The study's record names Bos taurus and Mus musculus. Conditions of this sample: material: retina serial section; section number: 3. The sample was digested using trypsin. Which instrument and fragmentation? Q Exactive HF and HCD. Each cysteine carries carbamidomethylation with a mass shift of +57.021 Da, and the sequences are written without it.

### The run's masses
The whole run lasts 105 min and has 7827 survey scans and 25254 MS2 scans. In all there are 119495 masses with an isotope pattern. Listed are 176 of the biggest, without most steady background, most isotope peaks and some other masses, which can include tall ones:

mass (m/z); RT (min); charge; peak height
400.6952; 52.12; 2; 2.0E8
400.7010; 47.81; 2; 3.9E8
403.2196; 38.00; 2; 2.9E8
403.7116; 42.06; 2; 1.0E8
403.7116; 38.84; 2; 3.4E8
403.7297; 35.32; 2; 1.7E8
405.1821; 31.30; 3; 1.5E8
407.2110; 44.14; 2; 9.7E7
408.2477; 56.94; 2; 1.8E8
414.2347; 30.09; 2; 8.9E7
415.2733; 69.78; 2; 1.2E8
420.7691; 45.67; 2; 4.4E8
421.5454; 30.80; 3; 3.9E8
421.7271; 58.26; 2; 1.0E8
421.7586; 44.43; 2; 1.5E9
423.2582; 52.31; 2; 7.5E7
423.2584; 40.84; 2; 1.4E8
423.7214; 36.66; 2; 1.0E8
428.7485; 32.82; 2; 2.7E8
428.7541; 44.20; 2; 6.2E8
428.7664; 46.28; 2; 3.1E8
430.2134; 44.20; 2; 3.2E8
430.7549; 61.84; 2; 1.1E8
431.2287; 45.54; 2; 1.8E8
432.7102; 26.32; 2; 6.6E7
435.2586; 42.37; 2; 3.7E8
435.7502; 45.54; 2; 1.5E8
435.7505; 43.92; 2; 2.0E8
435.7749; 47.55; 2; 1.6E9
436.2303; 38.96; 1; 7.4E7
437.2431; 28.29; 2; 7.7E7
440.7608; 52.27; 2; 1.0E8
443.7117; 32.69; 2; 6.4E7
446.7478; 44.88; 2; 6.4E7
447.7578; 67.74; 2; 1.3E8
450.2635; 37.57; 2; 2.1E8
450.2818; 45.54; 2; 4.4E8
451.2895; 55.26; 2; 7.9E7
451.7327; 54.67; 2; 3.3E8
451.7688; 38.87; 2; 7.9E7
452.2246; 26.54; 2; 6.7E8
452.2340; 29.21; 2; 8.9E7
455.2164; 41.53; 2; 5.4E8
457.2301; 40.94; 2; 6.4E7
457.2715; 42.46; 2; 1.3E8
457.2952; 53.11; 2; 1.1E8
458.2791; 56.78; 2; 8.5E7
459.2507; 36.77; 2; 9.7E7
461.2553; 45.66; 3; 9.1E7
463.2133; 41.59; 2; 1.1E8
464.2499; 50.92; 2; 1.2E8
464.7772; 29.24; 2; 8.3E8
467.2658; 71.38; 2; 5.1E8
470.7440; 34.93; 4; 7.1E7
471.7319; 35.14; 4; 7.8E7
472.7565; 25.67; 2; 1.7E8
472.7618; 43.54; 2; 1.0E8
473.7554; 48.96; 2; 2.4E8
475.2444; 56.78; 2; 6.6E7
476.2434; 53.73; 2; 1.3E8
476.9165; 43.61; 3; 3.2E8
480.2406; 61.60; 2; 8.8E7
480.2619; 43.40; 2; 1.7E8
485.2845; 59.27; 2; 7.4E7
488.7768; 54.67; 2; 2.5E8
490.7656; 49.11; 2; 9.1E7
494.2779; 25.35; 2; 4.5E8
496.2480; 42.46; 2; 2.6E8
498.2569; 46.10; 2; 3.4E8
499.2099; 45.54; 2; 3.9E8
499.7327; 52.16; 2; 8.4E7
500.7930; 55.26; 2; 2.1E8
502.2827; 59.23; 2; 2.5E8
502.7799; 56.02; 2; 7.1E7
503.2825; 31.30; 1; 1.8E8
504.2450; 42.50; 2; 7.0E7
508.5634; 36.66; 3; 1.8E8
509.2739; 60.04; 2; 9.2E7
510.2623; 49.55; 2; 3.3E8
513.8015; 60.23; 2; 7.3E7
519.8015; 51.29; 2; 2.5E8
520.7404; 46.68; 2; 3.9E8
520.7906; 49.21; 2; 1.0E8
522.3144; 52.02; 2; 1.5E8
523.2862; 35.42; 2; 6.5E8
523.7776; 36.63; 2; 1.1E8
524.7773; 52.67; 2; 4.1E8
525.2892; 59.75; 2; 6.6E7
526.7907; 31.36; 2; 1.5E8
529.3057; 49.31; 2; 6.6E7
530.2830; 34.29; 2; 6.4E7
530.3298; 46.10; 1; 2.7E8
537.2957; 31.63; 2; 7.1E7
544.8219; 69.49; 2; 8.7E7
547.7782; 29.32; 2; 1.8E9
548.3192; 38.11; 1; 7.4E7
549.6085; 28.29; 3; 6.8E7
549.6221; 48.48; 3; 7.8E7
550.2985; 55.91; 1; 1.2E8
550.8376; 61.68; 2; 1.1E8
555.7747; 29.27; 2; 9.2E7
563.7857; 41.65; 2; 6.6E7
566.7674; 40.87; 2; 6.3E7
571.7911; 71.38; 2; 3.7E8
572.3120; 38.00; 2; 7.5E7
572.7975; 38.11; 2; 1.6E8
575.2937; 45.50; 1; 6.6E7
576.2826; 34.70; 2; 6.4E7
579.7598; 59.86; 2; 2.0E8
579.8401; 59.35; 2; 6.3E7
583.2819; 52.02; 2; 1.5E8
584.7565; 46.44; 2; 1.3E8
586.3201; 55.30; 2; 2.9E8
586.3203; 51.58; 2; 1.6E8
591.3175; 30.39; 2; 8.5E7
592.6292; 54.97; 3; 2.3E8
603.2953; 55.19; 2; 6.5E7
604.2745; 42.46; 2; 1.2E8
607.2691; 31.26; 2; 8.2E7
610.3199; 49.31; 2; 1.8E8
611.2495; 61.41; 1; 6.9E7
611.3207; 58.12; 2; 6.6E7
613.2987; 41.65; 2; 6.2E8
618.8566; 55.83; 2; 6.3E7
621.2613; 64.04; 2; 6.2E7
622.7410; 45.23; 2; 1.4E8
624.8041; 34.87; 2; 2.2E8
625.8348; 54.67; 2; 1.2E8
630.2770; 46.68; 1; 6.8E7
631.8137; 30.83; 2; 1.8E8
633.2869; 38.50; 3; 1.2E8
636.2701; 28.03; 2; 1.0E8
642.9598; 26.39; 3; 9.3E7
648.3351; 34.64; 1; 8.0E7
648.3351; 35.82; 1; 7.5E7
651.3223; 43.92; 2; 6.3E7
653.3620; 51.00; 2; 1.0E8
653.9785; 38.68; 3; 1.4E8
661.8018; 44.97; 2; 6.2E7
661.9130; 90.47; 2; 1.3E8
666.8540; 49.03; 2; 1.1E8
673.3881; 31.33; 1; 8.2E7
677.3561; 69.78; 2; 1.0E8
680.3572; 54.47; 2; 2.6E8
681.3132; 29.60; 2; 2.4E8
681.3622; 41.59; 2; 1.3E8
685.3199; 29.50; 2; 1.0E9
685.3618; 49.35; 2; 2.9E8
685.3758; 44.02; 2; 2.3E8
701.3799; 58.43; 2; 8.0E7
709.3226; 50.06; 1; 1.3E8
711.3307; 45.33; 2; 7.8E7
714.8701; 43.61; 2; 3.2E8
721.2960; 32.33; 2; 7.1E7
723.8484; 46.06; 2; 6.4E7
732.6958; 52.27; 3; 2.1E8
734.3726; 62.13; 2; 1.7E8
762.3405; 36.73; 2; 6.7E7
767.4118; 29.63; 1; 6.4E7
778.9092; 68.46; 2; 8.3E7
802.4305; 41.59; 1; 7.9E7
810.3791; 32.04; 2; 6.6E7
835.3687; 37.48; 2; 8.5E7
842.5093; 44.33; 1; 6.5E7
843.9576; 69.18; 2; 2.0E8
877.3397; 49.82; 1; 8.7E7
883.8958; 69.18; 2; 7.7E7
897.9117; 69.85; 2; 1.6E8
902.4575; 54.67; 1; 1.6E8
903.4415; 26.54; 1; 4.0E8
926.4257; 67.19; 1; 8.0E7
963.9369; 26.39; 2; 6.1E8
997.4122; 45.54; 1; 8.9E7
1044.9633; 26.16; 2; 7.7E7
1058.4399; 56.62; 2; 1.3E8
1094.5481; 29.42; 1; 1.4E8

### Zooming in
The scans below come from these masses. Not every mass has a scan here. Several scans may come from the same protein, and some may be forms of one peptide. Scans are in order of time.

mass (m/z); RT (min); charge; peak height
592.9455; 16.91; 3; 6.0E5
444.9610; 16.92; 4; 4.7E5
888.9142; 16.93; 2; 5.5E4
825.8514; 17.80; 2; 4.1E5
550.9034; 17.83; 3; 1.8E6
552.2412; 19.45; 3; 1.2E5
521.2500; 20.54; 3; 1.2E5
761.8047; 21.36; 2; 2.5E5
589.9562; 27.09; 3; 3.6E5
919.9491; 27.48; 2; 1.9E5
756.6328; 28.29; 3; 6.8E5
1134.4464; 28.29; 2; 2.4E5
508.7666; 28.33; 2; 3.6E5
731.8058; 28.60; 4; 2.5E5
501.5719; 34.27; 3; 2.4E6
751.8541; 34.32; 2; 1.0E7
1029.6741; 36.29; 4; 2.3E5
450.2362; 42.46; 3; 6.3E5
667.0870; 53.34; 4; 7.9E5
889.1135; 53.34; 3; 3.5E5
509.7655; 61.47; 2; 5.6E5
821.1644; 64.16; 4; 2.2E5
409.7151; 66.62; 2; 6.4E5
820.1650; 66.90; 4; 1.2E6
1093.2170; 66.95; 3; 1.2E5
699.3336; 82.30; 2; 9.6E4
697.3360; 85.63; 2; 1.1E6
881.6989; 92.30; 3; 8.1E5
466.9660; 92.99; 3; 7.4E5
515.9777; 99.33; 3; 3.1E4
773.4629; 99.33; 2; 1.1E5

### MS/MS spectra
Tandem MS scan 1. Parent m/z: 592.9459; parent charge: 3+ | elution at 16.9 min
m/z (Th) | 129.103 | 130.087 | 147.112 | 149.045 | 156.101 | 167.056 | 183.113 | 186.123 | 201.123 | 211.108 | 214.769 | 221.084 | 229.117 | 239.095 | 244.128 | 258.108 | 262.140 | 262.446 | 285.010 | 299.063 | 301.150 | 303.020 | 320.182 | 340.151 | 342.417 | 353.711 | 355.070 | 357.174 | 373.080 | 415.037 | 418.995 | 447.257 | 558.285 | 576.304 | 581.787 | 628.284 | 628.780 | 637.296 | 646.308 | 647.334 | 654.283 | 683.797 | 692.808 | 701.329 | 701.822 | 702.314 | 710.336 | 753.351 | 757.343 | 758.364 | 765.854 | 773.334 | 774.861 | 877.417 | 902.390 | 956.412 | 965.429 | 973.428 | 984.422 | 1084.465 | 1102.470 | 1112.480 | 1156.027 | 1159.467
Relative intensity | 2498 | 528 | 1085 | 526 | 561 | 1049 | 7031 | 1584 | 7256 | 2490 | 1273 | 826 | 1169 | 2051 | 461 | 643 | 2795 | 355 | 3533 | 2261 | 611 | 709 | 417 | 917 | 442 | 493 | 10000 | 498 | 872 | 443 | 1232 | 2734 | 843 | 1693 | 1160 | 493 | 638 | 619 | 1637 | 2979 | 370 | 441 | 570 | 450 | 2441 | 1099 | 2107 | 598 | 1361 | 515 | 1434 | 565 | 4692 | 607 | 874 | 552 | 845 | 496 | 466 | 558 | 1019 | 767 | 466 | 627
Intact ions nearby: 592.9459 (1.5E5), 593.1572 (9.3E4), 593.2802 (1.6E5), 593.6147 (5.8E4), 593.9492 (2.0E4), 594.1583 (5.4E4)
Putative peptide: EVEQERETEAEGKDK (confidence 99%)
Protein: Sodium/potassium/calcium exchanger 1 (Slc24a1, Q91WD8)
Peak labels: 129.10 (y(1)-18) | 130.09 (y(1)-17) | 147.11 (y(1)) | 186.12 (int. GK) | 201.12 (a(2)) | 211.11 (b(2)-18) | 229.12 (b(2)) | 244.13 (y(2)-18) | 258.11 (int. EQ) | 262.14 (y(2)) | 301.15 (int. GKD) | 340.15 (b(3)-18) | 357.17 (int. VEQ) | 447.26 (y(4)) | 558.29 (y(5)-18) | 576.30 (y(5)) | 581.79 (y(10)^2+) | 637.30 (y(11)-18^2+) | 646.31 (y(11)^2+) | 647.33 (y(6)) | 701.33 (y(12)-18^2+) | 701.82 (y(12)-17^2+) | 710.34 (y(12)^2+) | 753.35 (b(6)-18) | 765.85 (y(13)-18^2+) | 774.86 (y(13)^2+) | 877.42 (y(8)) | 984.42 (b(8)-17) | 1112.48 (b(9)-18)

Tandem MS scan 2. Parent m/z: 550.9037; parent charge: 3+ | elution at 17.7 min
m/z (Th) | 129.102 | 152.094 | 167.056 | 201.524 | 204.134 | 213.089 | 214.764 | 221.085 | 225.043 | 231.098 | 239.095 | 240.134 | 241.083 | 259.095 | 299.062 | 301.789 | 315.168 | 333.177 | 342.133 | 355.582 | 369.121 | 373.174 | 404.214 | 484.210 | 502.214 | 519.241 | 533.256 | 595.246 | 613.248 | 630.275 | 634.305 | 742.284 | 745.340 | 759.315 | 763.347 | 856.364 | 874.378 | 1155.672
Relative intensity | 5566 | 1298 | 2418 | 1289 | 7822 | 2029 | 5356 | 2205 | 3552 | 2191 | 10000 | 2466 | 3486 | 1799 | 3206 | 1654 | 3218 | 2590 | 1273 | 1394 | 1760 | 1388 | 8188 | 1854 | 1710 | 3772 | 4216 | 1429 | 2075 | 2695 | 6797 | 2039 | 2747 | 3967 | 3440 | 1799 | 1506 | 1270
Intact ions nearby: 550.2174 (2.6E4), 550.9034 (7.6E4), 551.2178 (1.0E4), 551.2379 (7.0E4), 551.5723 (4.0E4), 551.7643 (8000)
Putative peptide: KEDEQEEETEAEGK (confidence 99%)
Protein: Sodium/potassium/calcium exchanger 1 (Slc24a1, Q91WD8)
Peak labels: 129.10 (y(1)-18) | 204.13 (y(2)) | 213.09 (int. ET-18) | 231.10 (int. ET) | 240.13 (b(2)-18) | 241.08 (int. EE-18) | 259.10 (int. EE) | 315.17 (y(3)-18) | 333.18 (y(3)) | 373.17 (b(3)) | 404.21 (y(4)) | 502.21 (b(4)) | 533.26 (y(5)) | 613.25 (b(5)-17) | 630.28 (b(5)) | 634.31 (y(6)) | 742.28 (b(6)-17) | 745.34 (y(7)-18) | 759.32 (b(6)) | 763.35 (y(7)) | 874.38 (y(8)-18)

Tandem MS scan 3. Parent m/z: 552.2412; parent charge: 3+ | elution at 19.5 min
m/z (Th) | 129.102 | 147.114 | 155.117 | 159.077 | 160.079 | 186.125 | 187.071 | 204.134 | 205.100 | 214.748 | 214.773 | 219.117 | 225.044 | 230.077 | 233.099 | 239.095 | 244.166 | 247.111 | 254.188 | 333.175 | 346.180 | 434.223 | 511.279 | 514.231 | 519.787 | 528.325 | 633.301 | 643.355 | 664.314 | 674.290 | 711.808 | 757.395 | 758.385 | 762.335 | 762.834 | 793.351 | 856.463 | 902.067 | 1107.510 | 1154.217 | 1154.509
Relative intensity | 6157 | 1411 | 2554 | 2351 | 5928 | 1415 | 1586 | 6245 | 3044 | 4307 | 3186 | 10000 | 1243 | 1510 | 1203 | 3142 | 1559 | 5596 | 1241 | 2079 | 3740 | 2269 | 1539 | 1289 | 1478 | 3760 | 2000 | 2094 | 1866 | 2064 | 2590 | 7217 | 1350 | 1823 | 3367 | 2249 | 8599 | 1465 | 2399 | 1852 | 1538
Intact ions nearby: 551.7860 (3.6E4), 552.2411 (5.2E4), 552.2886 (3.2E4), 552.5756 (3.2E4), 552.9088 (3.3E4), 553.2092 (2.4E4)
Putative peptide: MTGEEGEKETETEGK (confidence 99%)
Protein: Sodium/potassium/calcium exchanger 1 (Slc24a1, Q91WD8)
Peak labels: 129.10 (y(1)-18) | 147.11 (y(1)) | 186.13 (y(2)-18) | 204.13 (y(2)) | 205.10 (a(2)) | 233.10 (b(2)) | 333.18 (y(3)) | 434.22 (y(4)) | 664.31 (y(6)) | 674.29 (y(12)-18^2+) | 711.81 (y(13)^2+) | 762.34 (y(14)^2+) | 793.35 (y(7)) | 1107.51 (y(10))

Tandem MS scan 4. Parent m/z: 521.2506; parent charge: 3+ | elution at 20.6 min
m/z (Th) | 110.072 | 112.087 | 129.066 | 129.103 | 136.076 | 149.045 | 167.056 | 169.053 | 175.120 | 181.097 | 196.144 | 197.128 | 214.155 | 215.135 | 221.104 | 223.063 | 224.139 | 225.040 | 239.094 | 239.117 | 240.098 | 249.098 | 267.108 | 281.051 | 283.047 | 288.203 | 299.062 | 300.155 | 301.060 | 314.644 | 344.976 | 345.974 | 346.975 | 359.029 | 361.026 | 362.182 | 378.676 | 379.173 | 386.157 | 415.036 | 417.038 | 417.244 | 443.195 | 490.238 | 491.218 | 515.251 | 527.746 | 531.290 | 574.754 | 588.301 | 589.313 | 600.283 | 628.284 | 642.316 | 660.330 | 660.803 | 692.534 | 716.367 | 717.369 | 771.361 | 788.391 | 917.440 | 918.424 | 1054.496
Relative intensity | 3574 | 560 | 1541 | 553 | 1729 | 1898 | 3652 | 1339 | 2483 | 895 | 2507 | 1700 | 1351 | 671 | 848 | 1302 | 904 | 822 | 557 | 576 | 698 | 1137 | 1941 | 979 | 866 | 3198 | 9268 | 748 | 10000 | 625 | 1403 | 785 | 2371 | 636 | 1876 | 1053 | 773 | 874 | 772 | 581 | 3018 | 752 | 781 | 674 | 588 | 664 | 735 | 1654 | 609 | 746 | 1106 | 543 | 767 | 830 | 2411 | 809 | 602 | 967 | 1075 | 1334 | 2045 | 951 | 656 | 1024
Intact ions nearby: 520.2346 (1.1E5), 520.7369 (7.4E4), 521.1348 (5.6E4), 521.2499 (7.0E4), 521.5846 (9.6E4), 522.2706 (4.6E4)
Putative peptide: QIHEHEQENELR (confidence 99%)
Protein: Serine/threonine-protein kinase TAO3 (Taok3, Q8BYC6)
Peak labels: 110.07 (imm(H)) | 112.09 (imm(R-17)) | 175.12 (y(1)) | 214.16 (a(2)) | 224.14 (b(2)-18) | 288.20 (y(2)) | 314.64 (b(5)-17^2+) | 362.18 (b(3)-17) | 378.68 (b(6)-18^2+) | 379.17 (b(6)-17^2+) | 417.24 (y(3)) | 443.20 (b(7)-17^2+) | 490.24 (b(4)-18) | 491.22 (b(4)-17) | 515.25 (prec-18^3+) | 527.75 (y(8)^2+) | 531.29 (y(4)) | 628.28 (b(5)-17) | 642.32 (y(5)-18) | 660.33 (y(5)) | 660.80 (y(10)^2+) | 771.36 (y(6)-17) | 788.39 (y(6)) | 917.44 (y(7)) | 1054.50 (y(8))

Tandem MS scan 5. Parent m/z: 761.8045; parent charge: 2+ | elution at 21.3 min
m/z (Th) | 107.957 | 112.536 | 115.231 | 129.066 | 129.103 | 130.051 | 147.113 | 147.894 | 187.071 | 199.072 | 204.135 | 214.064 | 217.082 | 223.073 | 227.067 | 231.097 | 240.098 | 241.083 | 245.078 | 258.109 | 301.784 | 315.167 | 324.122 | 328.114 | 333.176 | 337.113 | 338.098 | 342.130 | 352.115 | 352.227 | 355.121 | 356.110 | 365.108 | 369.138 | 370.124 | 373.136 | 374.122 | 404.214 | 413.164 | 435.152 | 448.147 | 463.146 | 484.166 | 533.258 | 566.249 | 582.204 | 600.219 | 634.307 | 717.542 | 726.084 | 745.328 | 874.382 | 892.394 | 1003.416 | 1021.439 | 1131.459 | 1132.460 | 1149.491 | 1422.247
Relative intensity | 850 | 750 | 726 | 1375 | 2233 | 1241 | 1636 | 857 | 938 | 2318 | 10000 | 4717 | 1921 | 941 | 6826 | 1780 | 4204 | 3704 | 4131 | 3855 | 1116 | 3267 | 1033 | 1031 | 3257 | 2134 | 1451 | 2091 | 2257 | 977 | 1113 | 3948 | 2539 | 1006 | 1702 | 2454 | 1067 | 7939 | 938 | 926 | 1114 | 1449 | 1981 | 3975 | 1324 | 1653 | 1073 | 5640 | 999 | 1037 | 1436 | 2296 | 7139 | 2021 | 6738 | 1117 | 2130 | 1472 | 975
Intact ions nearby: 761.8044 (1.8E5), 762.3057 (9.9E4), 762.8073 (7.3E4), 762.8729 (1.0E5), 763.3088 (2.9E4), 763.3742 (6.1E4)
Relative to scan 2, this peptide measures about 128.09 Da lighter. Recurring here: that scan's y(2), y(3), y(4), y(5) and y(6). Moved by the same mass: scan 2's b(3) to 245.08 (b(2) here), b(4) to 374.12 (b(3) here).
Putative peptide: EDEQEEETEAEGK (confidence 99%)
Protein: Sodium/potassium/calcium exchanger 1 (Slc24a1, Q91WD8)
Peak labels: 129.10 (y(1)-18) | 147.11 (y(1)) | 187.07 (int. EG) | 204.14 (y(2)) | 217.08 (a(2)) | 227.07 (b(2)-18) | 231.10 (int. ET) | 240.10 (int. EQ-18) | 245.08 (b(2)) | 258.11 (int. EQ) | 315.17 (y(3)-18) | 333.18 (y(3)) | 356.11 (b(3)-18) | 373.14 (int. DEQ) | 374.12 (b(3)) | 404.21 (y(4)) | 484.17 (b(4)-18) | 533.26 (y(5)) | 566.25 (y(10)-18^2+) | 634.31 (y(6)) | 745.33 (y(7)-18) | 874.38 (y(8)-18) | 892.39 (y(8)) | 1003.42 (y(9)-18) | 1021.44 (y(9)) | 1132.46 (y(10)-17) | 1149.49 (y(10))

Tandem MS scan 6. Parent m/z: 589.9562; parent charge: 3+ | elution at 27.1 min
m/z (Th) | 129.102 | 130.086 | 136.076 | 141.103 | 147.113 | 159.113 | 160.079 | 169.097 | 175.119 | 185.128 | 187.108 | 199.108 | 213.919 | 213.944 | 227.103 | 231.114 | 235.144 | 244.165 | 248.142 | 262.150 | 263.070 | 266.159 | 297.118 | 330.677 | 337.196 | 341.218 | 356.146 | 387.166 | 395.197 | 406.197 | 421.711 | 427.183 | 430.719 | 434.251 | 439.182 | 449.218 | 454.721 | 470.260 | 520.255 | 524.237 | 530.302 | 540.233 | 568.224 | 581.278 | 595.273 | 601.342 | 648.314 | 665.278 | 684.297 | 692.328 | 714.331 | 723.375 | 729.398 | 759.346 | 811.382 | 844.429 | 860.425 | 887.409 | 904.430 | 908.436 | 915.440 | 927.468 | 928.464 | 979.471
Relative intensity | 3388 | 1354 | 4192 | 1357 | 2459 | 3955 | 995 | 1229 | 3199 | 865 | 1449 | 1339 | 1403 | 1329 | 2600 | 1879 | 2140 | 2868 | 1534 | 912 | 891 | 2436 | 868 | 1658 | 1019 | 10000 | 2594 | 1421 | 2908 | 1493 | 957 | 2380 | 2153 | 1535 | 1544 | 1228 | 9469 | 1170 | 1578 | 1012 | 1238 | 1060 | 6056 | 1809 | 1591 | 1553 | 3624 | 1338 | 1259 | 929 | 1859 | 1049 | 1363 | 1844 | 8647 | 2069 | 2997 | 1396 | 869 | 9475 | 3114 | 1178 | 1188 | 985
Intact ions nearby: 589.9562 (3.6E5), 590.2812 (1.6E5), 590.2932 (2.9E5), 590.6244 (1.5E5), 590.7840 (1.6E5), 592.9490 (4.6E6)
Putative peptide: HKPAPEEAPPDEEPPK (confidence 99%)
Protein: Rod outer segment membrane protein 1 (Rom1, P32958)
Peak labels: 129.10 (y(1)-18) | 130.09 (y(1)-17) | 141.10 (int. PA-28) | 147.11 (y(1)) | 169.10 (int. PA) | 199.11 (int. PE-28) | 227.10 (int. PE) | 244.17 (y(2)) | 266.16 (b(2)) | 330.68 (b(6)^2+) | 341.22 (y(3)) | 356.15 (int. PEE) | 395.20 (b(7)^2+) | 406.20 (y(7)^2+) | 421.71 (b(8)-18^2+) | 427.18 (int. APEE) | 430.72 (b(8)^2+) | 434.25 (b(4)) | 439.18 (int. PPDE) | 454.72 (y(8)^2+) | 470.26 (y(4)) | 524.24 (int. PAPEE) | 568.22 (int. PPDEE) | 595.27 (int. PAPEEA) | 665.28 (int. PPDEEP) | 714.33 (y(6)) | 811.38 (y(7)) | 860.43 (b(8)) | 908.44 (y(8)) | 979.47 (y(9))

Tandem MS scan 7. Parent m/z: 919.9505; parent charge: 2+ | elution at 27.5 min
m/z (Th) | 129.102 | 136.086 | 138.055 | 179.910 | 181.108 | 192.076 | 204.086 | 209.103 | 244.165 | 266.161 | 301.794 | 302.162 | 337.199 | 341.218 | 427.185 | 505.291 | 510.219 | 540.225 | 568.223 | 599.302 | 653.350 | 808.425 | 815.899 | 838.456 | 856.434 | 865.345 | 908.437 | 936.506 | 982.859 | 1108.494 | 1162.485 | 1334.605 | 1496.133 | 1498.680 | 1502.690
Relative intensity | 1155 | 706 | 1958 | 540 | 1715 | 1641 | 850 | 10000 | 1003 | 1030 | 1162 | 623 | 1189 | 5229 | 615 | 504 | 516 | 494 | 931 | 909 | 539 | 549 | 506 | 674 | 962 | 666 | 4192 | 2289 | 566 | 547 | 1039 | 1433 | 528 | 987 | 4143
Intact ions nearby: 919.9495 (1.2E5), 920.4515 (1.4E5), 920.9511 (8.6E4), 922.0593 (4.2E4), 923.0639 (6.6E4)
Compared with scan 6, this peptide measures about 71.04 Da heavier. The peaks in common include that scan's y(2), y(3) and y(8). Shifted by that mass: scan 6's b(2) to 337.20 (b(3) here), b(4) to 505.29 (b(5) here).
Putative peptide: AHKPAPEEAPPDEEPPK (confidence 99%)
Protein: Rod outer segment membrane protein 1 (Rom1, P32958)
Peak labels: 129.10 (y(1)-18) | 181.11 (a(2)) | 209.10 (b(2)) | 244.17 (y(2)) | 266.16 (int. HK) | 337.20 (b(3)) | 341.22 (y(3)) | 427.19 (int. APEE) | 505.29 (b(5)) | 568.22 (int. PPDEE) | 599.30 (y(5)) | 815.90 (y(15)^2+) | 908.44 (y(8)) | 1334.61 (y(12)) | 1498.68 (b(14)) | 1502.69 (y(14))

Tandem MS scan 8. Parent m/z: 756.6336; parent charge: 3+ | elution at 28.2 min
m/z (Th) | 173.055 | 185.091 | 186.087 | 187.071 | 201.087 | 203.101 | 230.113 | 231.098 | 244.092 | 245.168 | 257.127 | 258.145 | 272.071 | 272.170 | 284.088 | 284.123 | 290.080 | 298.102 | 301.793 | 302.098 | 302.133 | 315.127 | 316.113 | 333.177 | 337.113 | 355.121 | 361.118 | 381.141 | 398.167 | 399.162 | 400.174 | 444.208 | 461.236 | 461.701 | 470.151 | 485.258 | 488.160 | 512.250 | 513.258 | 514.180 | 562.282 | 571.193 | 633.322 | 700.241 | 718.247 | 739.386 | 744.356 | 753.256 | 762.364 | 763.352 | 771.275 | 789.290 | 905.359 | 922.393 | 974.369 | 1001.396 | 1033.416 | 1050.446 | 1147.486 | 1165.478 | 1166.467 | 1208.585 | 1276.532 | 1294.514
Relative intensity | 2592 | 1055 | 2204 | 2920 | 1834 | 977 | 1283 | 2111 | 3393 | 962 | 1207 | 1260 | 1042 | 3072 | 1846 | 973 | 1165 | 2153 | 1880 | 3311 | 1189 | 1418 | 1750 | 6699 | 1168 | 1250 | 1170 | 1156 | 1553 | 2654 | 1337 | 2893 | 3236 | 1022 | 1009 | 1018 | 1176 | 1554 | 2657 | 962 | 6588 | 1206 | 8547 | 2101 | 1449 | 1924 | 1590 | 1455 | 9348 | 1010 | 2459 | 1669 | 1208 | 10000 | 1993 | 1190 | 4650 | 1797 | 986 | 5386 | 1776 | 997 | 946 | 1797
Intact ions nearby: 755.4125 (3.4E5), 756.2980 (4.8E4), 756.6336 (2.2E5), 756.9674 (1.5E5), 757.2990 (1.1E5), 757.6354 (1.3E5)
Putative peptide: DGEGETEANAEDQCEATQGEK (confidence 99%)
Protein: Sodium/potassium/calcium exchanger 1 (Slc24a1, Q91WD8)
Peak labels: 173.06 (b(2)) | 186.09 (int. AN) | 187.07 (int. GE) | 201.09 (int. EA) | 203.10 (int. ET-28) | 230.11 (int. TQ) | 231.10 (int. ET) | 244.09 (int. DQ) | 258.15 (y(2)-18) | 272.07 (int. CE-18) | 284.09 (b(3)-18) | 284.12 (int. TEA-18) | 290.08 (int. CE) | 298.10 (int. EGE-18) | 302.10 (b(3)) | 302.13 (int. TEA) | 315.13 (int. EAN) | 316.11 (int. EGE) | 333.18 (y(3)) | 361.12 (int. CEA) | 444.21 (y(4)-17) | 461.24 (y(4)) | 461.70 (y(8)^2+) | 470.15 (b(5)-18) | 488.16 (b(5)) | 562.28 (y(5)) | 571.19 (b(6)-18) | 633.32 (y(6)) | 700.24 (b(7)-18) | 718.25 (b(7)) | 744.36 (y(7)-18) | 762.36 (y(7)) | 771.28 (b(8)-18) | 789.29 (b(8)) | 905.36 (y(8)-17) | 922.39 (y(8)) | 974.37 (b(10)) | 1033.42 (y(9)-17) | 1050.45 (y(9)) | 1165.48 (y(10)) | 1294.51 (y(11))

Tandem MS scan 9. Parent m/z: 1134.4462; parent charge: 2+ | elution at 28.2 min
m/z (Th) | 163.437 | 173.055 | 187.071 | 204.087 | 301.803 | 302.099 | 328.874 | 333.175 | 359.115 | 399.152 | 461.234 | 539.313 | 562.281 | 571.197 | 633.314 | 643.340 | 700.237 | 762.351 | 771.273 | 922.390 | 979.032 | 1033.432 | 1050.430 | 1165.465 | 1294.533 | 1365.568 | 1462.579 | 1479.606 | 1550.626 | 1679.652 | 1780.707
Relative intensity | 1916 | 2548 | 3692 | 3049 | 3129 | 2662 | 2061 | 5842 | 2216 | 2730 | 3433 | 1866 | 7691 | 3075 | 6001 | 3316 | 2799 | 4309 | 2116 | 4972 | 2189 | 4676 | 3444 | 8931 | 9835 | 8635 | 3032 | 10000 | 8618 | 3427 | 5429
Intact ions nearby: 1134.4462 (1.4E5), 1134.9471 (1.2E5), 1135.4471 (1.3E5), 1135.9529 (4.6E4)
The same neutral mass as scan 8, in a different charge state and at about the same time. Recurring here: scan 8's y(4), y(5), y(6), y(7), y(8), y(9), y(10) and y(11).
Putative peptide: DGEGETEANAEDQCEATQGEK (confidence 99%)
Protein: Sodium/potassium/calcium exchanger 1 (Slc24a1, Q91WD8)
Peak labels: 173.06 (b(2)) | 187.07 (int. GE) | 302.10 (b(3)) | 333.18 (y(3)) | 359.12 (b(4)) | 461.23 (y(4)) | 562.28 (y(5)) | 571.20 (b(6)-18) | 633.31 (y(6)) | 700.24 (b(7)-18) | 762.35 (y(7)) | 771.27 (b(8)-18) | 922.39 (y(8)) | 1033.43 (y(9)-17) | 1050.43 (y(9)) | 1165.47 (y(10)) | 1294.53 (y(11)) | 1365.57 (y(12)) | 1462.58 (y(13)-17) | 1479.61 (y(13)) | 1550.63 (y(14)) | 1679.65 (y(15)) | 1780.71 (y(16))

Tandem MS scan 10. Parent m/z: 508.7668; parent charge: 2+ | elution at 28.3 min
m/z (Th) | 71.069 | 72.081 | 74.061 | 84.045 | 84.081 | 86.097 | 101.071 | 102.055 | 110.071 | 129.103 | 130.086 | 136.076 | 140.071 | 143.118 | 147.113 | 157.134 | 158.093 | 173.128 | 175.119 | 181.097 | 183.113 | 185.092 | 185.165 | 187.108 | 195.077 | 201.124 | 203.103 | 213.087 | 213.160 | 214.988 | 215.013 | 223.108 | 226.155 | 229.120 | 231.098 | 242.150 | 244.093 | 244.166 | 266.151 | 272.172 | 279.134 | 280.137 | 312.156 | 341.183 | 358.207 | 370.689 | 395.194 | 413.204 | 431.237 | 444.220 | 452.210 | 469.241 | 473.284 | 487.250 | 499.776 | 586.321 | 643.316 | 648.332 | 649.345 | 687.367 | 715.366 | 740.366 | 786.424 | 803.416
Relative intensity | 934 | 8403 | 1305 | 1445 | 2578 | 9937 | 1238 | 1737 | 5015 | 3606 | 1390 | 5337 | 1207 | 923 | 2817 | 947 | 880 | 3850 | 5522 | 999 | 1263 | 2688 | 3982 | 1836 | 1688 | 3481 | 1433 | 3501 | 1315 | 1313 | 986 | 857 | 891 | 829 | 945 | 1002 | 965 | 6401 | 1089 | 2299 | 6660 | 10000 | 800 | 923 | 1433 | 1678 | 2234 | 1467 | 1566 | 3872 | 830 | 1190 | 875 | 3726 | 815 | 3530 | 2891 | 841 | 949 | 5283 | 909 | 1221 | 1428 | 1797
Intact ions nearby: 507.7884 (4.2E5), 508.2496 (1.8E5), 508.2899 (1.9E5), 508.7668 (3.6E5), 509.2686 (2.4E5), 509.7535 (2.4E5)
Putative peptide: ETVTVENPK (confidence 99%)
Protein: CBP80/20-dependent translation initiation factor (Ctif, Q6PEE2)
Peak labels: 72.08 (imm(V)) | 74.06 (imm(T)) | 84.05 (imm(E-18)) | 84.08 (imm(K-17)) | 102.06 (a(1)) | 129.10 (y(1)-18) | 130.09 (y(1)-17) | 147.11 (y(1)) | 203.10 (a(2)) | 213.09 (b(2)-18) | 226.16 (y(2)-18) | 231.10 (b(2)) | 244.17 (y(2)) | 312.16 (b(3)-18) | 341.18 (y(3)-17) | 358.21 (y(3)) | 413.20 (b(4)-18) | 469.24 (y(4)-18) | 487.25 (y(4)) | 586.32 (y(5)) | 687.37 (y(6)) | 786.42 (y(7))

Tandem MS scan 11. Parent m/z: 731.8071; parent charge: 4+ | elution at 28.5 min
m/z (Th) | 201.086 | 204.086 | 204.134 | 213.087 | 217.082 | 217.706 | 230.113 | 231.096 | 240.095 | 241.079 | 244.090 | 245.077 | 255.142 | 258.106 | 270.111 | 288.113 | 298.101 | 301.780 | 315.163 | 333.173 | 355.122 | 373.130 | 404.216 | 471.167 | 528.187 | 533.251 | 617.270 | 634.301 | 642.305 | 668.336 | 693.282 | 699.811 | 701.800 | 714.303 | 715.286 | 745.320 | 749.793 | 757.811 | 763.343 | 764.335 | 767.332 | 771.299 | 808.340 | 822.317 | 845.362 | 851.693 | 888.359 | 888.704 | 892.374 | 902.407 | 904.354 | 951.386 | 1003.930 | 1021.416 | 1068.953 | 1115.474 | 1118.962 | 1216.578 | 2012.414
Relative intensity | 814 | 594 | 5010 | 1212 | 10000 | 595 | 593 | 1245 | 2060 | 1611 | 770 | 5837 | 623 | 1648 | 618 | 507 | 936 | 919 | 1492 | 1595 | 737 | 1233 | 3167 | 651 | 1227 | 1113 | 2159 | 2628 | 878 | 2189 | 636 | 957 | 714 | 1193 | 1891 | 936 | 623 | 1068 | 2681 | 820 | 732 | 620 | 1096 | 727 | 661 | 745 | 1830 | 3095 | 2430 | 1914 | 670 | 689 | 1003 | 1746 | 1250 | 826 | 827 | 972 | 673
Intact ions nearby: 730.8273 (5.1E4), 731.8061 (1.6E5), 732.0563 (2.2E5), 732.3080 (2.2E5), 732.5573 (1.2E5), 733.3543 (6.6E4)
Against scan 2, the neutral mass is about 1273.51 Da heavier. The peaks in common include that scan's y(2), y(3), y(4), y(5), y(6) and y(7).
Putative peptide: DEQEGETEAERKEDEQEEETEAEGK (confidence 99%)
Protein: Sodium/potassium/calcium exchanger 1 (Slc24a1, Q91WD8)
Peak labels: 201.09 (int. EA) | 204.13 (y(2)) | 213.09 (int. ET-18) | 217.08 (a(2)) | 230.11 (int. EQ-28) | 231.10 (int. ET) | 240.10 (int. EQ-18) | 245.08 (b(2)) | 258.11 (int. EQ) | 288.11 (int. GET) | 315.16 (y(3)-18) | 333.17 (y(3)) | 355.12 (b(3)-18) | 373.13 (b(3)) | 404.22 (y(4)) | 533.25 (y(5)) | 617.27 (y(6)-17) | 634.30 (y(6)) | 693.28 (b(12)-17^2+) | 701.80 (b(12)^2+) | 745.32 (y(7)-18) | 757.81 (b(13)-17^2+) | 763.34 (y(7)) | 808.34 (y(21)^3+) | 888.36 (b(15)^2+) | 892.37 (y(8)) | 1003.93 (y(17)^2+) | 1021.42 (y(9)) | 1118.96 (y(19)^2+)

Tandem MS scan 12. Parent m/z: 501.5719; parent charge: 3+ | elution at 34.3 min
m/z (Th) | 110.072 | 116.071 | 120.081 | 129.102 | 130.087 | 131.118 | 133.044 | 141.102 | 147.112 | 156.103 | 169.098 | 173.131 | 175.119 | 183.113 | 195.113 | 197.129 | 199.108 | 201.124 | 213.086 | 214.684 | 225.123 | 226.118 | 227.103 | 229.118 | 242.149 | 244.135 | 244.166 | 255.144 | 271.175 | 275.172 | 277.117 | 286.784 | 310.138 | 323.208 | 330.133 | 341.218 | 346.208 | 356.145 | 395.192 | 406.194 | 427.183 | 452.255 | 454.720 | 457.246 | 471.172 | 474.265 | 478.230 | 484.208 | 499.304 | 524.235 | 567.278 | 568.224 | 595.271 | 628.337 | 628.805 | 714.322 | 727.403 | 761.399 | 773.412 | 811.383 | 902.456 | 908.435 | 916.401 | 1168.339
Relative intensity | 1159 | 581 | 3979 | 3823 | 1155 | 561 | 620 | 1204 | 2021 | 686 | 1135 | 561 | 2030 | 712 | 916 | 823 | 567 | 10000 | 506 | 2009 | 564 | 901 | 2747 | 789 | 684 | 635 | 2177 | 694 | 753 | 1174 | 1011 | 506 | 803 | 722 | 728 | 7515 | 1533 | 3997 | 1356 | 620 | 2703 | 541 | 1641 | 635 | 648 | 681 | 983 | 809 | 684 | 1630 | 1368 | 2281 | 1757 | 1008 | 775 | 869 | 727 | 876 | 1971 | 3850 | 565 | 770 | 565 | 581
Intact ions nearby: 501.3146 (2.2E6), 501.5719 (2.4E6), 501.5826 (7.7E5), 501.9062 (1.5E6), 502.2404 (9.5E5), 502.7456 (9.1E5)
Against scan 6, the neutral mass is about 265.15 Da lighter. The peaks in common include scan 6's y(1), y(2), y(3), y(6), y(7), y(7)^2+, y(8) and y(8)^2+. Shifted by that mass: scan 6's b(4) to 169.10 (b(2) here), b(8) to 595.27 (b(6) here).
Putative peptide: PAPEEAPPDEEPPK (confidence 99%)
Protein: Rod outer segment membrane protein 1 (Rom1, P32958)
Peak labels: 129.10 (y(1)-18) | 130.09 (y(1)-17) | 141.10 (a(2)) | 147.11 (y(1)) | 169.10 (b(2)) | 244.17 (y(2)) | 310.14 (int. PPD) | 323.21 (y(3)-18) | 341.22 (y(3)) | 356.15 (int. PEE) | 395.19 (b(4)) | 406.19 (y(7)^2+) | 427.18 (int. APEE) | 452.26 (y(4)-18) | 454.72 (y(8)^2+) | 471.17 (int. PDEE) | 524.24 (b(5)) | 567.28 (a(6)) | 568.22 (int. PPDEE) | 595.27 (b(6)) | 714.32 (y(6)) | 811.38 (y(7)) | 908.44 (y(8))

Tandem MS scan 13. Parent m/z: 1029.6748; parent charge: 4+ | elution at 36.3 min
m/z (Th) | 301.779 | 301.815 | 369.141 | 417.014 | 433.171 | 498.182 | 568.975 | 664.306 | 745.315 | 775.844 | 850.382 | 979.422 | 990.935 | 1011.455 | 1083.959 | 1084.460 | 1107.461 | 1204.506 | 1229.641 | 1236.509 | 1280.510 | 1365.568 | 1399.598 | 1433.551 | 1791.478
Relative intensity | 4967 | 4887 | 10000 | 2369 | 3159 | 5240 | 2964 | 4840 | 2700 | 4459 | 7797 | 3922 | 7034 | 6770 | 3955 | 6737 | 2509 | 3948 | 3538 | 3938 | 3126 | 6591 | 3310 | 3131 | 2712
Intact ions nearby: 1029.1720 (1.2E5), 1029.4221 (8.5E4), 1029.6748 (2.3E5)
Putative peptide: EEQEGETEAEGKEDEQEGETEAEGKEEQEGETEAESK with an M+2 precursor (confidence 90%)
Protein: Sodium/potassium/calcium exchanger 1 (Slc24a1, Q91WD8)
Peak labels: 369.14 (b(3)-18) | 498.18 (b(4)-18) | 664.31 (y(6)) | 775.84 (y(14)^2+) | 850.38 (y(8)) | 979.42 (y(9)) | 990.94 (y(18)^2+) | 1083.96 (y(20)^2+) | 1084.46 (y(20)^2+ isotope) | 1107.46 (y(10)) | 1236.51 (y(11)) | 1365.57 (y(12))

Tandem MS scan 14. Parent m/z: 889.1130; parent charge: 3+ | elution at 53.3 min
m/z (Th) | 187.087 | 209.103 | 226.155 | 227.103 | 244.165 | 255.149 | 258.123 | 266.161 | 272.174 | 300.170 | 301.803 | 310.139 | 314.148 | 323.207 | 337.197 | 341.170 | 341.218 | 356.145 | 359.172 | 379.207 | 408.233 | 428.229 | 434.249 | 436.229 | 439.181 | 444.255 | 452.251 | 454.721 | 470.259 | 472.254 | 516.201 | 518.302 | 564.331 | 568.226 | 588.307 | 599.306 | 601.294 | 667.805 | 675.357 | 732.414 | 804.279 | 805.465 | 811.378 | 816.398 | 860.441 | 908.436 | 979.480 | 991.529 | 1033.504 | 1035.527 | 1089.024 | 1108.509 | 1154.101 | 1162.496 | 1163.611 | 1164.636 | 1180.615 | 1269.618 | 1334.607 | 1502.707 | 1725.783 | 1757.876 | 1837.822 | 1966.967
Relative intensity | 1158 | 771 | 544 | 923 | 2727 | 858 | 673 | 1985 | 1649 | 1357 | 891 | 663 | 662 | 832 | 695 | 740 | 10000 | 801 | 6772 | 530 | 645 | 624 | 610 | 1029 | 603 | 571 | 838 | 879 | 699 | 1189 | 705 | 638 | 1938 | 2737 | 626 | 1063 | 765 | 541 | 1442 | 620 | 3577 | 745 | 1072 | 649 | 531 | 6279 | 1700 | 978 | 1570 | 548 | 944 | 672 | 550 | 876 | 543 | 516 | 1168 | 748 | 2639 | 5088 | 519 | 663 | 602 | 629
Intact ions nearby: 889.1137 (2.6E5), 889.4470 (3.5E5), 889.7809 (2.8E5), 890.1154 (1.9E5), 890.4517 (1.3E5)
Relative to scan 7, this peptide measures about 826.43 Da heavier. Shared peaks include scan 7's y(2), y(3), y(5), y(8), y(12) and y(14). Moved by the same mass: scan 7's b(2) to 1035.53 (b(10) here), b(3) to 1163.61 (b(11) here).
Putative peptide: TAWLQGGLAHKPAPEEAPPDEEPPK (confidence 99%)
Protein: Rod outer segment membrane protein 1 (Rom1, P32958)
Peak labels: 209.10 (int. AH) | 226.16 (y(2)-18) | 227.10 (int. PE) | 244.17 (y(2)) | 258.12 (int. AW) | 266.16 (int. HK) | 272.17 (int. WL-28) | 300.17 (int. WL) | 310.14 (int. PPD) | 323.21 (y(3)-18) | 337.20 (int. AHK) | 341.22 (y(3)) | 356.15 (int. PEE) | 359.17 (b(3)) | 379.21 (int. GLAH) | 428.23 (int. WLQ) | 434.25 (int. AHKP) | 439.18 (int. PPDE) | 452.25 (y(4)-18) | 454.72 (y(8)^2+) | 470.26 (y(4)) | 472.25 (b(4)) | 568.23 (int. PPDEE) | 599.31 (y(5)) | 667.81 (y(12)^2+) | 811.38 (y(7)) | 908.44 (y(8)) | 979.48 (y(9)) | 1033.50 (y(20)^2+) | 1035.53 (b(10)) | 1089.02 (y(21)-17^2+) | 1108.51 (y(10)) | 1154.10 (y(22)^2+) | 1163.61 (b(11)) | 1334.61 (y(12)) | 1502.71 (y(14)) | 1757.88 (b(17))

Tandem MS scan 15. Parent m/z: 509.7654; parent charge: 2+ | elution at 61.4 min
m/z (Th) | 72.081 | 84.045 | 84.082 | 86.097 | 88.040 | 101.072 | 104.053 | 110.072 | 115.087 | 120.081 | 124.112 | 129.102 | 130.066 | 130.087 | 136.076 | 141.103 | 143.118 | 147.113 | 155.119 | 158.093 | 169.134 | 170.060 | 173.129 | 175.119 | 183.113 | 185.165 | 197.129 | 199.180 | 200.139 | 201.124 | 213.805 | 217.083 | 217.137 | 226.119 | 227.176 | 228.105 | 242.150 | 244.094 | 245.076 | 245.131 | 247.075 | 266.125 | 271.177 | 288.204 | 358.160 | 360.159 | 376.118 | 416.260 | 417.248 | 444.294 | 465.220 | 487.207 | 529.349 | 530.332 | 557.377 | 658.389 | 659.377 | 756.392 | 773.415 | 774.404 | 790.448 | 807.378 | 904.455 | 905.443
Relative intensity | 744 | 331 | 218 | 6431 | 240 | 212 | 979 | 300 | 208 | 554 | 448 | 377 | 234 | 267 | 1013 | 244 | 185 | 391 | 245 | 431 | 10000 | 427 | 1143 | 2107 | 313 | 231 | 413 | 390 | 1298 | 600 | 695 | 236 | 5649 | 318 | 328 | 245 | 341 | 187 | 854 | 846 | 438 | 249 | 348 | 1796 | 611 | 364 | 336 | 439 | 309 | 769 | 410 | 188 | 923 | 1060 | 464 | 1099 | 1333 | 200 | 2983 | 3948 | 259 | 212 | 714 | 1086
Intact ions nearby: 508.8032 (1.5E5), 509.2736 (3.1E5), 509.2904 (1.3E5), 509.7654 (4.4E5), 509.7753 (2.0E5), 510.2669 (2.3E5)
Putative peptide: LMDELQ[+0.9840]LR (confidence 98%)
Protein: Rod outer segment membrane protein 1 (Rom1, P32958)
Peak labels: 84.05 (imm(E-18)) | 86.10 (imm(L/I)) | 88.04 (imm(D)) | 104.05 (imm(M)) | 158.09 (y(1)-17) | 175.12 (y(1)) | 217.08 (int. DE-28) | 217.14 (a(2)) | 245.08 (int. DE) | 245.13 (b(2)) | 247.08 (int. MD) | 271.18 (y(2)-17) | 288.20 (y(2)) | 358.16 (int. DEL) | 360.16 (b(3)) | 376.12 (int. MDE) | 417.25 (y(3)) | 487.21 (int. DELQ[+0.9840]) | 530.33 (y(4)) | 659.38 (y(5)) | 756.39 (y(6)-18) | 774.40 (y(6)) | 905.44 (y(7))

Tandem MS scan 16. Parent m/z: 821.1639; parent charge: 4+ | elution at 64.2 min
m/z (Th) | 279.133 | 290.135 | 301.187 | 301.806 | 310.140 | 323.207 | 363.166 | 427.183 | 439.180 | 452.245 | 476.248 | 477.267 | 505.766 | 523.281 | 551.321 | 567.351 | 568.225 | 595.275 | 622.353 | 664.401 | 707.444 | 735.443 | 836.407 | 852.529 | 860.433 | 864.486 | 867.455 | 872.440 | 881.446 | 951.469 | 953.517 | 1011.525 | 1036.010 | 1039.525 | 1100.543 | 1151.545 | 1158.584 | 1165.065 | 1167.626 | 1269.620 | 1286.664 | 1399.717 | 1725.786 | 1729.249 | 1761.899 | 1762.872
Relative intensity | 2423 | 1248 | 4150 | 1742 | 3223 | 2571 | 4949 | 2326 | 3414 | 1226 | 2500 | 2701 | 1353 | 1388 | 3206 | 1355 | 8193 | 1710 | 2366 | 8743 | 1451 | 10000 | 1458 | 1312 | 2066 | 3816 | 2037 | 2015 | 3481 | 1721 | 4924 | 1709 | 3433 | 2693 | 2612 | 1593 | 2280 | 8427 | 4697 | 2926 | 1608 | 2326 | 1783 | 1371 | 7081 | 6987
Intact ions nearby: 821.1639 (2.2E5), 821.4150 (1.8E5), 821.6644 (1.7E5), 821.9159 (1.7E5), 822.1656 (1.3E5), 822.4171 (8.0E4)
Putative peptide: TAW[+3.9949]LQGGLAHKPAPEEAPPDEEPPKEVLAEA (confidence 40%)
Protein: Rod outer segment membrane protein 1 (Rom1, P32958), if the peptide is right
Peak labels: 290.14 (y(3)) | 310.14 (int. PPD) | 323.21 (int. PPK) | 363.17 (b(3)) | 427.18 (int. APEE) | 439.18 (int. PPDE) | 476.25 (b(4)) | 477.27 (y(9)^2+) | 551.32 (int. PPKEV) | 567.35 (int. PKEVL) | 568.23 (int. PPDEE) | 595.28 (int. PAPEEA) | 664.40 (int. PPKEVL) | 872.44 (b(17)-18^2+) | 881.45 (b(17)^2+) | 953.52 (y(9)) | 1036.01 (b(20)^2+) | 1039.53 (b(10)) | 1100.54 (b(21)^2+) | 1165.07 (b(22)^2+) | 1167.63 (b(11)) | 1761.90 (b(17))

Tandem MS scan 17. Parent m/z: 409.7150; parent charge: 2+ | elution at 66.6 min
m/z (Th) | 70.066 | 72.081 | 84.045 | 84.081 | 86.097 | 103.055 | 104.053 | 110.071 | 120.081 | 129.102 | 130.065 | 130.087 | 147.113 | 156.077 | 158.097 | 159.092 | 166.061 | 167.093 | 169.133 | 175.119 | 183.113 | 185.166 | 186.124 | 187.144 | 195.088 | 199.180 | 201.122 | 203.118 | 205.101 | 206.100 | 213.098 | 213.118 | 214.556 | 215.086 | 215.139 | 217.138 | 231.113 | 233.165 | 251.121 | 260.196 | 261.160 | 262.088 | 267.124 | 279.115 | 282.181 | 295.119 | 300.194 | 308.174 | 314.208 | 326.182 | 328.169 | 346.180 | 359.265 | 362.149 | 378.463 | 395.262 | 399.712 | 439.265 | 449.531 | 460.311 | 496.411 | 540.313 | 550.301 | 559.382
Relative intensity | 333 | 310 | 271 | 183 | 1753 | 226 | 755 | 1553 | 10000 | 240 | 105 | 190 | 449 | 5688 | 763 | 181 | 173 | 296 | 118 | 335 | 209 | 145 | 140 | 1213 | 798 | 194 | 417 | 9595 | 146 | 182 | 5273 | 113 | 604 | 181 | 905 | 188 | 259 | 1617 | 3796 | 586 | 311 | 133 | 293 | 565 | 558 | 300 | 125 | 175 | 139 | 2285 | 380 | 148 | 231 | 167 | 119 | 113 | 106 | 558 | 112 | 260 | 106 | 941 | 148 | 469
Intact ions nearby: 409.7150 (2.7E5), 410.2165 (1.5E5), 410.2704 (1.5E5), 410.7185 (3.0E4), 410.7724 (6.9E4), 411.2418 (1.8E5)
Putative peptide: FMTLLGH (confidence 95%)
Protein: 2-oxoglutarate dehydrogenase-like, mitochondrial (Ogdhl, E9Q7L0)
Peak labels: 86.10 (imm(L/I)) | 104.05 (imm(M)) | 110.07 (imm(H)) | 120.08 (imm(F)) | 156.08 (y(1)) | 187.14 (int. TL-28) | 195.09 (y(2)-18) | 213.10 (y(2)) | 215.14 (int. TL) | 251.12 (a(2)) | 279.12 (b(2)) | 308.17 (y(3)-18) | 326.18 (y(3)) | 328.17 (int. MTL-18) | 346.18 (int. MTL) | 362.15 (b(3)-18) | 439.27 (y(4)) | 540.31 (y(5))

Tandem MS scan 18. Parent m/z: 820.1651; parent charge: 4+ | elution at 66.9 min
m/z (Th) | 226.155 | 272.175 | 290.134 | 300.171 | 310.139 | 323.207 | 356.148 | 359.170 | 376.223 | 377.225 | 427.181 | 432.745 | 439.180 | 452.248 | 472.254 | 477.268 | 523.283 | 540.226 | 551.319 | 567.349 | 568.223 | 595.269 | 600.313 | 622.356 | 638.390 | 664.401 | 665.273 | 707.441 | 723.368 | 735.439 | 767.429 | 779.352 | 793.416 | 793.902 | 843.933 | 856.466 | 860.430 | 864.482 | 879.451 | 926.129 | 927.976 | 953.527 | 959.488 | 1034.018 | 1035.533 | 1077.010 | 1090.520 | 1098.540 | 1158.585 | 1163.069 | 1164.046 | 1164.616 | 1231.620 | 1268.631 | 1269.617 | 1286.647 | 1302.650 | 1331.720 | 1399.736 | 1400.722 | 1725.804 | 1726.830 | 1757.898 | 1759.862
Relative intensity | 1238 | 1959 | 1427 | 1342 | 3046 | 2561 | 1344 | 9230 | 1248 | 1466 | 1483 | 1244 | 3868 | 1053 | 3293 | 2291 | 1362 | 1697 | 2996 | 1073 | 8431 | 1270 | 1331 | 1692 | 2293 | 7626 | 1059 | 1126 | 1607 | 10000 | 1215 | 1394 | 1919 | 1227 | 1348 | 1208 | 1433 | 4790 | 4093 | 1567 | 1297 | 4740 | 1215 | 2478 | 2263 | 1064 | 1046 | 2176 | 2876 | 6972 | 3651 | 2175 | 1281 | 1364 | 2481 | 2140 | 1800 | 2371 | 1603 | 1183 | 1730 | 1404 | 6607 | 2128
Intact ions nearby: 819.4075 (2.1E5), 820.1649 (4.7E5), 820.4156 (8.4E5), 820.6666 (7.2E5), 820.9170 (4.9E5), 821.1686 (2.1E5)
Against scan 14, this peptide measures about 612.31 Da heavier. Shared peaks include scan 14's b(3), b(4), b(10) and b(17). Shifted by that mass: that scan's y(2) to 856.47 (y(8) here), y(3) to 953.53 (y(9) here).
Putative peptide: TAWLQGGLAHKPAPEEAPPDEEPPKEVLAEA (confidence 90%)
Protein: Rod outer segment membrane protein 1 (Rom1, P32958)
Peak labels: 290.13 (y(3)) | 310.14 (int. PPD) | 323.21 (int. PPK) | 359.17 (b(3)) | 427.18 (int. APEE) | 439.18 (int. PPDE) | 452.25 (int. EPPK) | 472.25 (b(4)) | 477.27 (y(9)^2+) | 551.32 (int. PPKEV) | 567.35 (int. PKEVL) | 568.22 (int. PPDEE) | 595.27 (int. PAPEEA) | 600.31 (b(5)) | 638.39 (int. PKEVLA) | 664.40 (int. PPKEVL) | 665.27 (int. PPDEEP) | 843.93 (b(16)^2+) | 856.47 (y(8)) | 879.45 (b(17)^2+) | 926.13 (b(26)^3+) | 927.98 (b(18)^2+) | 953.53 (y(9)) | 1034.02 (b(20)^2+) | 1035.53 (b(10)) | 1098.54 (b(21)^2+) | 1163.07 (b(22)^2+) | 1302.65 (y(25)-17^2+) | 1331.72 (b(13)) | 1757.90 (b(17))

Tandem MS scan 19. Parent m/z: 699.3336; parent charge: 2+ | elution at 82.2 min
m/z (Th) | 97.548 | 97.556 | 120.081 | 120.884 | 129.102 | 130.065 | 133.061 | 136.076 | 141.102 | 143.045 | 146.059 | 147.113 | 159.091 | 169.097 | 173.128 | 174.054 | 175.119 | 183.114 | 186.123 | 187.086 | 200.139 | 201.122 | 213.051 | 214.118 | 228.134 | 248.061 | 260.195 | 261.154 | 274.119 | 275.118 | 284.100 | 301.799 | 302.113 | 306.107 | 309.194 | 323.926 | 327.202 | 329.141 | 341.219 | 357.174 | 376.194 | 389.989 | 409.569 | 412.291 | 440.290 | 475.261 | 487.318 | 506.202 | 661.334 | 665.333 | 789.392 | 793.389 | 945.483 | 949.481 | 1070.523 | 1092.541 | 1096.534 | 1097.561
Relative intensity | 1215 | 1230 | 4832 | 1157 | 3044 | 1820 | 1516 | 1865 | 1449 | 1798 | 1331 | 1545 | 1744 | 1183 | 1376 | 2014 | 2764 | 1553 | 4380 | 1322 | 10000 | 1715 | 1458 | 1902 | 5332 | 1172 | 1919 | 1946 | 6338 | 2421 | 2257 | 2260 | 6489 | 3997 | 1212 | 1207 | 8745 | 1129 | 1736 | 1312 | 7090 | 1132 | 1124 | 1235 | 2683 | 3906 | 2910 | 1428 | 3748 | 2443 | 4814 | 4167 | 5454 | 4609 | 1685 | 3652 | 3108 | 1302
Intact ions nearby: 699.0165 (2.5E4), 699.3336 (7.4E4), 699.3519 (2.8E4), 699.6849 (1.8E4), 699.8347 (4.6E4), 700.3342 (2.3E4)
Putative peptide: DWFGVQW[+3.9949]VSNR (confidence 70%); else DW[+3.9949]FGVQWVSNR (confidence 15%)
Localization is not certain.
Protein: Rod outer segment membrane protein 1 (Rom1, P32958)
Peak labels for the first candidate: 120.08 (imm(F)) | 159.09 (imm(W)) | 175.12 (y(1)) | 274.12 (a(2)) | 284.10 (b(2)-18) | 302.11 (b(2)) | 376.19 (y(3)) | 475.26 (y(4)) | 506.20 (b(4)) | 665.33 (y(5)) | 793.39 (y(6)) | 949.48 (y(8))

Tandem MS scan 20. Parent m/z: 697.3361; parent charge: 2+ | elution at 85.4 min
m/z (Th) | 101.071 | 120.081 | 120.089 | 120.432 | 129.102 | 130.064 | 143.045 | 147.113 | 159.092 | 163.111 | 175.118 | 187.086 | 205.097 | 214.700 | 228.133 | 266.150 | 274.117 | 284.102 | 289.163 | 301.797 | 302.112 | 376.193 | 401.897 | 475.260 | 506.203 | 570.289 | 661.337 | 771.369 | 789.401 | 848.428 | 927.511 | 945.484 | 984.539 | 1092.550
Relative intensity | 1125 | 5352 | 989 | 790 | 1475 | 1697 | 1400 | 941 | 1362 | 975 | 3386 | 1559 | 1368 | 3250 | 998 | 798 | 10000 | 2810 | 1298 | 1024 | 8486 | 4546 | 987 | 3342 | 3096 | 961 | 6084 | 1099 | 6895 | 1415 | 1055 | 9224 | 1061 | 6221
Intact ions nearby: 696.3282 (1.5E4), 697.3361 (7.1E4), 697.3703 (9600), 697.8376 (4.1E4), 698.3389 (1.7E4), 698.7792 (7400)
Putative peptide: DWFGVQWVSNR (confidence 99%)
Protein: Rod outer segment membrane protein 1 (Rom1, P32958)
Peak labels: 101.07 (imm(Q)) | 120.08 (imm(F)) | 159.09 (imm(W)) | 175.12 (y(1)) | 205.10 (int. FG) | 228.13 (int. VQ) | 274.12 (a(2)) | 284.10 (b(2)-18) | 289.16 (y(2)) | 302.11 (b(2)) | 376.19 (y(3)) | 475.26 (y(4)) | 506.20 (b(4)) | 661.34 (y(5)) | 789.40 (y(6)) | 945.48 (y(8)) | 1092.55 (y(9))

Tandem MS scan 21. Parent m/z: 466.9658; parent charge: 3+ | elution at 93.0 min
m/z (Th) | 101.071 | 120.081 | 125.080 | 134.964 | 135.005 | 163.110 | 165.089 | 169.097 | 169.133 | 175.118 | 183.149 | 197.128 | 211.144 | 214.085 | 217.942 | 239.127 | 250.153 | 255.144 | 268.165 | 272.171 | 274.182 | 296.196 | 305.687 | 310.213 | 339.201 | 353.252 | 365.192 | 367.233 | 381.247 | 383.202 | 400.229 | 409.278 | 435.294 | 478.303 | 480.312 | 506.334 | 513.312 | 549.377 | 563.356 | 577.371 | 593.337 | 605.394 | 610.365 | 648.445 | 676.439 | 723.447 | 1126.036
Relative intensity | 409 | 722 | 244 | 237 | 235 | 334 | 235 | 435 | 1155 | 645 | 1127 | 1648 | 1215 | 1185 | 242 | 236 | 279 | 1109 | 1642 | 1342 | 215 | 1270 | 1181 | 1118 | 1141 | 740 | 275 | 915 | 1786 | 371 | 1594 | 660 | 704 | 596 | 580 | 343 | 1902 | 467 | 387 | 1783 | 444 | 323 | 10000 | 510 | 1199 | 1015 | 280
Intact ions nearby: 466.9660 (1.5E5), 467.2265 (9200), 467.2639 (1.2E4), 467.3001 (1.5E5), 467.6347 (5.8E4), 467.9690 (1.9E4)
Putative peptide: APVLPVVLPLQPR (confidence 99%)
Protein: Rod outer segment membrane protein 1 (Rom1, P32958)
Peak labels: 101.07 (imm(Q)) | 169.10 (b(2)) | 169.13 (int. PV-28) | 175.12 (y(1)) | 183.15 (int. LP-28) | 197.13 (int. PV) | 211.14 (int. LP) | 250.15 (b(3)-18) | 255.14 (y(2)-17) | 268.17 (b(3)) | 272.17 (y(2)) | 296.20 (int. PVV) | 305.69 (y(5)^2+) | 310.21 (int. PVL) | 339.20 (int. PLQ) | 353.25 (a(4)) | 381.25 (b(4)) | 383.20 (y(3)-17) | 400.23 (y(3)) | 409.28 (int. VLPV) | 478.30 (b(5)) | 506.33 (int. PVLPV) | 513.31 (y(4)) | 549.38 (a(6)) | 577.37 (b(6)) | 593.34 (y(5)-17) | 610.37 (y(5)) | 648.45 (a(7)) | 676.44 (b(7)) | 723.45 (y(6))

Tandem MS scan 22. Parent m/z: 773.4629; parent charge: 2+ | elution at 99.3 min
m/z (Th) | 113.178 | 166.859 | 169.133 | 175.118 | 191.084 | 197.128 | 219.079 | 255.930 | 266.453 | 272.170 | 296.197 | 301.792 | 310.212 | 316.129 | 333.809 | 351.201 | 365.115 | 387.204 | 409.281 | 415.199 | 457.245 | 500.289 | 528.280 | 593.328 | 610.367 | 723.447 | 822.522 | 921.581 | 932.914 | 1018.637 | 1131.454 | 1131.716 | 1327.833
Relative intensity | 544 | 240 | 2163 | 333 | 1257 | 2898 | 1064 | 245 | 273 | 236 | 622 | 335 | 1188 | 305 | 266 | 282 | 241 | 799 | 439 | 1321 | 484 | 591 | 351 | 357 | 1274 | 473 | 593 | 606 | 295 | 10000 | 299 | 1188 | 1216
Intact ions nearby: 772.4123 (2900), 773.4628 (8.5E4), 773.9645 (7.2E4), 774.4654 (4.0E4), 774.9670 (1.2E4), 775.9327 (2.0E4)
Against scan 21, the neutral mass is about 147.04 Da heavier. The peaks in common include that scan's y(1), y(2), y(5) and y(6). Moved by the same mass: that scan's b(2) to 316.13 (b(3) here), b(3) to 415.20 (b(4) here), b(4) to 528.28 (b(5) here).
Putative peptide: M[+15.9949]APVLPVVLPLQPR (confidence 99%)
Protein: Rod outer segment membrane protein 1 (Rom1, P32958)
Peak labels: 169.13 (int. PV-28) | 175.12 (y(1)) | 191.08 (a(2)) | 197.13 (int. PV) | 219.08 (b(2)) | 272.17 (y(2)) | 296.20 (int. PVV) | 310.21 (int. PVL) | 316.13 (b(3)) | 351.20 (b(4)-64) | 387.20 (a(4)) | 409.28 (int. VLPV) | 415.20 (b(4)) | 500.29 (a(5)) | 528.28 (b(5)) | 593.33 (y(5)-17) | 610.37 (y(5)) | 723.45 (y(6)) | 822.52 (y(7)) | 921.58 (y(8)) | 1018.64 (y(9)) | 1131.72 (y(10)) | 1327.83 (y(12))

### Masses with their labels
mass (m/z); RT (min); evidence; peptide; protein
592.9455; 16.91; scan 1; EVEQERETEAEGKDK; Slc24a1
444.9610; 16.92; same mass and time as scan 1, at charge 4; EVEQERETEAEGKDK; Slc24a1
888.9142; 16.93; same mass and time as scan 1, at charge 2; EVEQERETEAEGKDK; Slc24a1
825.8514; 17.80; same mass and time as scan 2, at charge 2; KEDEQEEETEAEGK; Slc24a1
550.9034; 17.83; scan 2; KEDEQEEETEAEGK; Slc24a1
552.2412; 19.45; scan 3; MTGEEGEKETETEGK; Slc24a1
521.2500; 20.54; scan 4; QIHEHEQENELR; Taok3
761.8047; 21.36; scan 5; EDEQEEETEAEGK; Slc24a1
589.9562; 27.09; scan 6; HKPAPEEAPPDEEPPK; Rom1
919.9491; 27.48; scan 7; AHKPAPEEAPPDEEPPK; Rom1
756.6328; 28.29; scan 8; DGEGETEANAEDQCEATQGEK; Slc24a1
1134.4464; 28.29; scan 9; DGEGETEANAEDQCEATQGEK; Slc24a1
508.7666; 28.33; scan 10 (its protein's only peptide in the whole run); ETVTVENPK; Ctif (rests on one peptide)
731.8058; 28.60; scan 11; DEQEGETEAERKEDEQEEETEAEGK; Slc24a1
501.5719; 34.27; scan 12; PAPEEAPPDEEPPK; Rom1
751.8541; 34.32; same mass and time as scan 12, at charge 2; PAPEEAPPDEEPPK; Rom1
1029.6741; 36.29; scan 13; EEQEGETEAEGKEDEQEGETEAEGKEEQEGETEAESK with an M+2 precursor; Slc24a1
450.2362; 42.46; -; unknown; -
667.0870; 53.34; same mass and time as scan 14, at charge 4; TAWLQGGLAHKPAPEEAPPDEEPPK; Rom1
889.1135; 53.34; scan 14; TAWLQGGLAHKPAPEEAPPDEEPPK; Rom1
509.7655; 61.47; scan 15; LMDELQ[+0.9840]LR; Rom1
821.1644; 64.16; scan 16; TAW[+3.9949]LQGGLAHKPAPEEAPPDEEPPKEVLAEA (only a guess); Rom1, if the peptide is right
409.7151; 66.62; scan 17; FMTLLGH; Ogdhl
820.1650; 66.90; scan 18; TAWLQGGLAHKPAPEEAPPDEEPPKEVLAEA; Rom1
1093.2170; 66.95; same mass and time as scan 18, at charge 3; TAWLQGGLAHKPAPEEAPPDEEPPKEVLAEA; Rom1
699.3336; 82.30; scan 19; DWFGVQW[+3.9949]VSNR (site uncertain); Rom1
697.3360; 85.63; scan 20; DWFGVQWVSNR; Rom1
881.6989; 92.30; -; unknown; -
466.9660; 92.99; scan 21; APVLPVVLPLQPR; Rom1
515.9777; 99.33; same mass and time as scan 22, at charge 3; M[+15.9949]APVLPVVLPLQPR; Rom1
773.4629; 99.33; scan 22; M[+15.9949]APVLPVVLPLQPR; Rom1

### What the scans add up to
- Scans 1, 2, 3, 5, 8, 9, 11 and 13: 7 peptides of Sodium/potassium/calcium exchanger 1 (Slc24a1, Q91WD8). These scans cover residues 722-736, 738-762, 800-851 and 867-887 of its 1130 residues.
- Scans 6, 7, 12, 14, 15, 18, 19, 20, 21 and 22: 9 peptides of Rod outer segment membrane protein 1 (Rom1, P32958). These scans cover residues 1-14, 158-165, 176-186 and 321-351 of its 351 residues. Scan 16 may belong here too.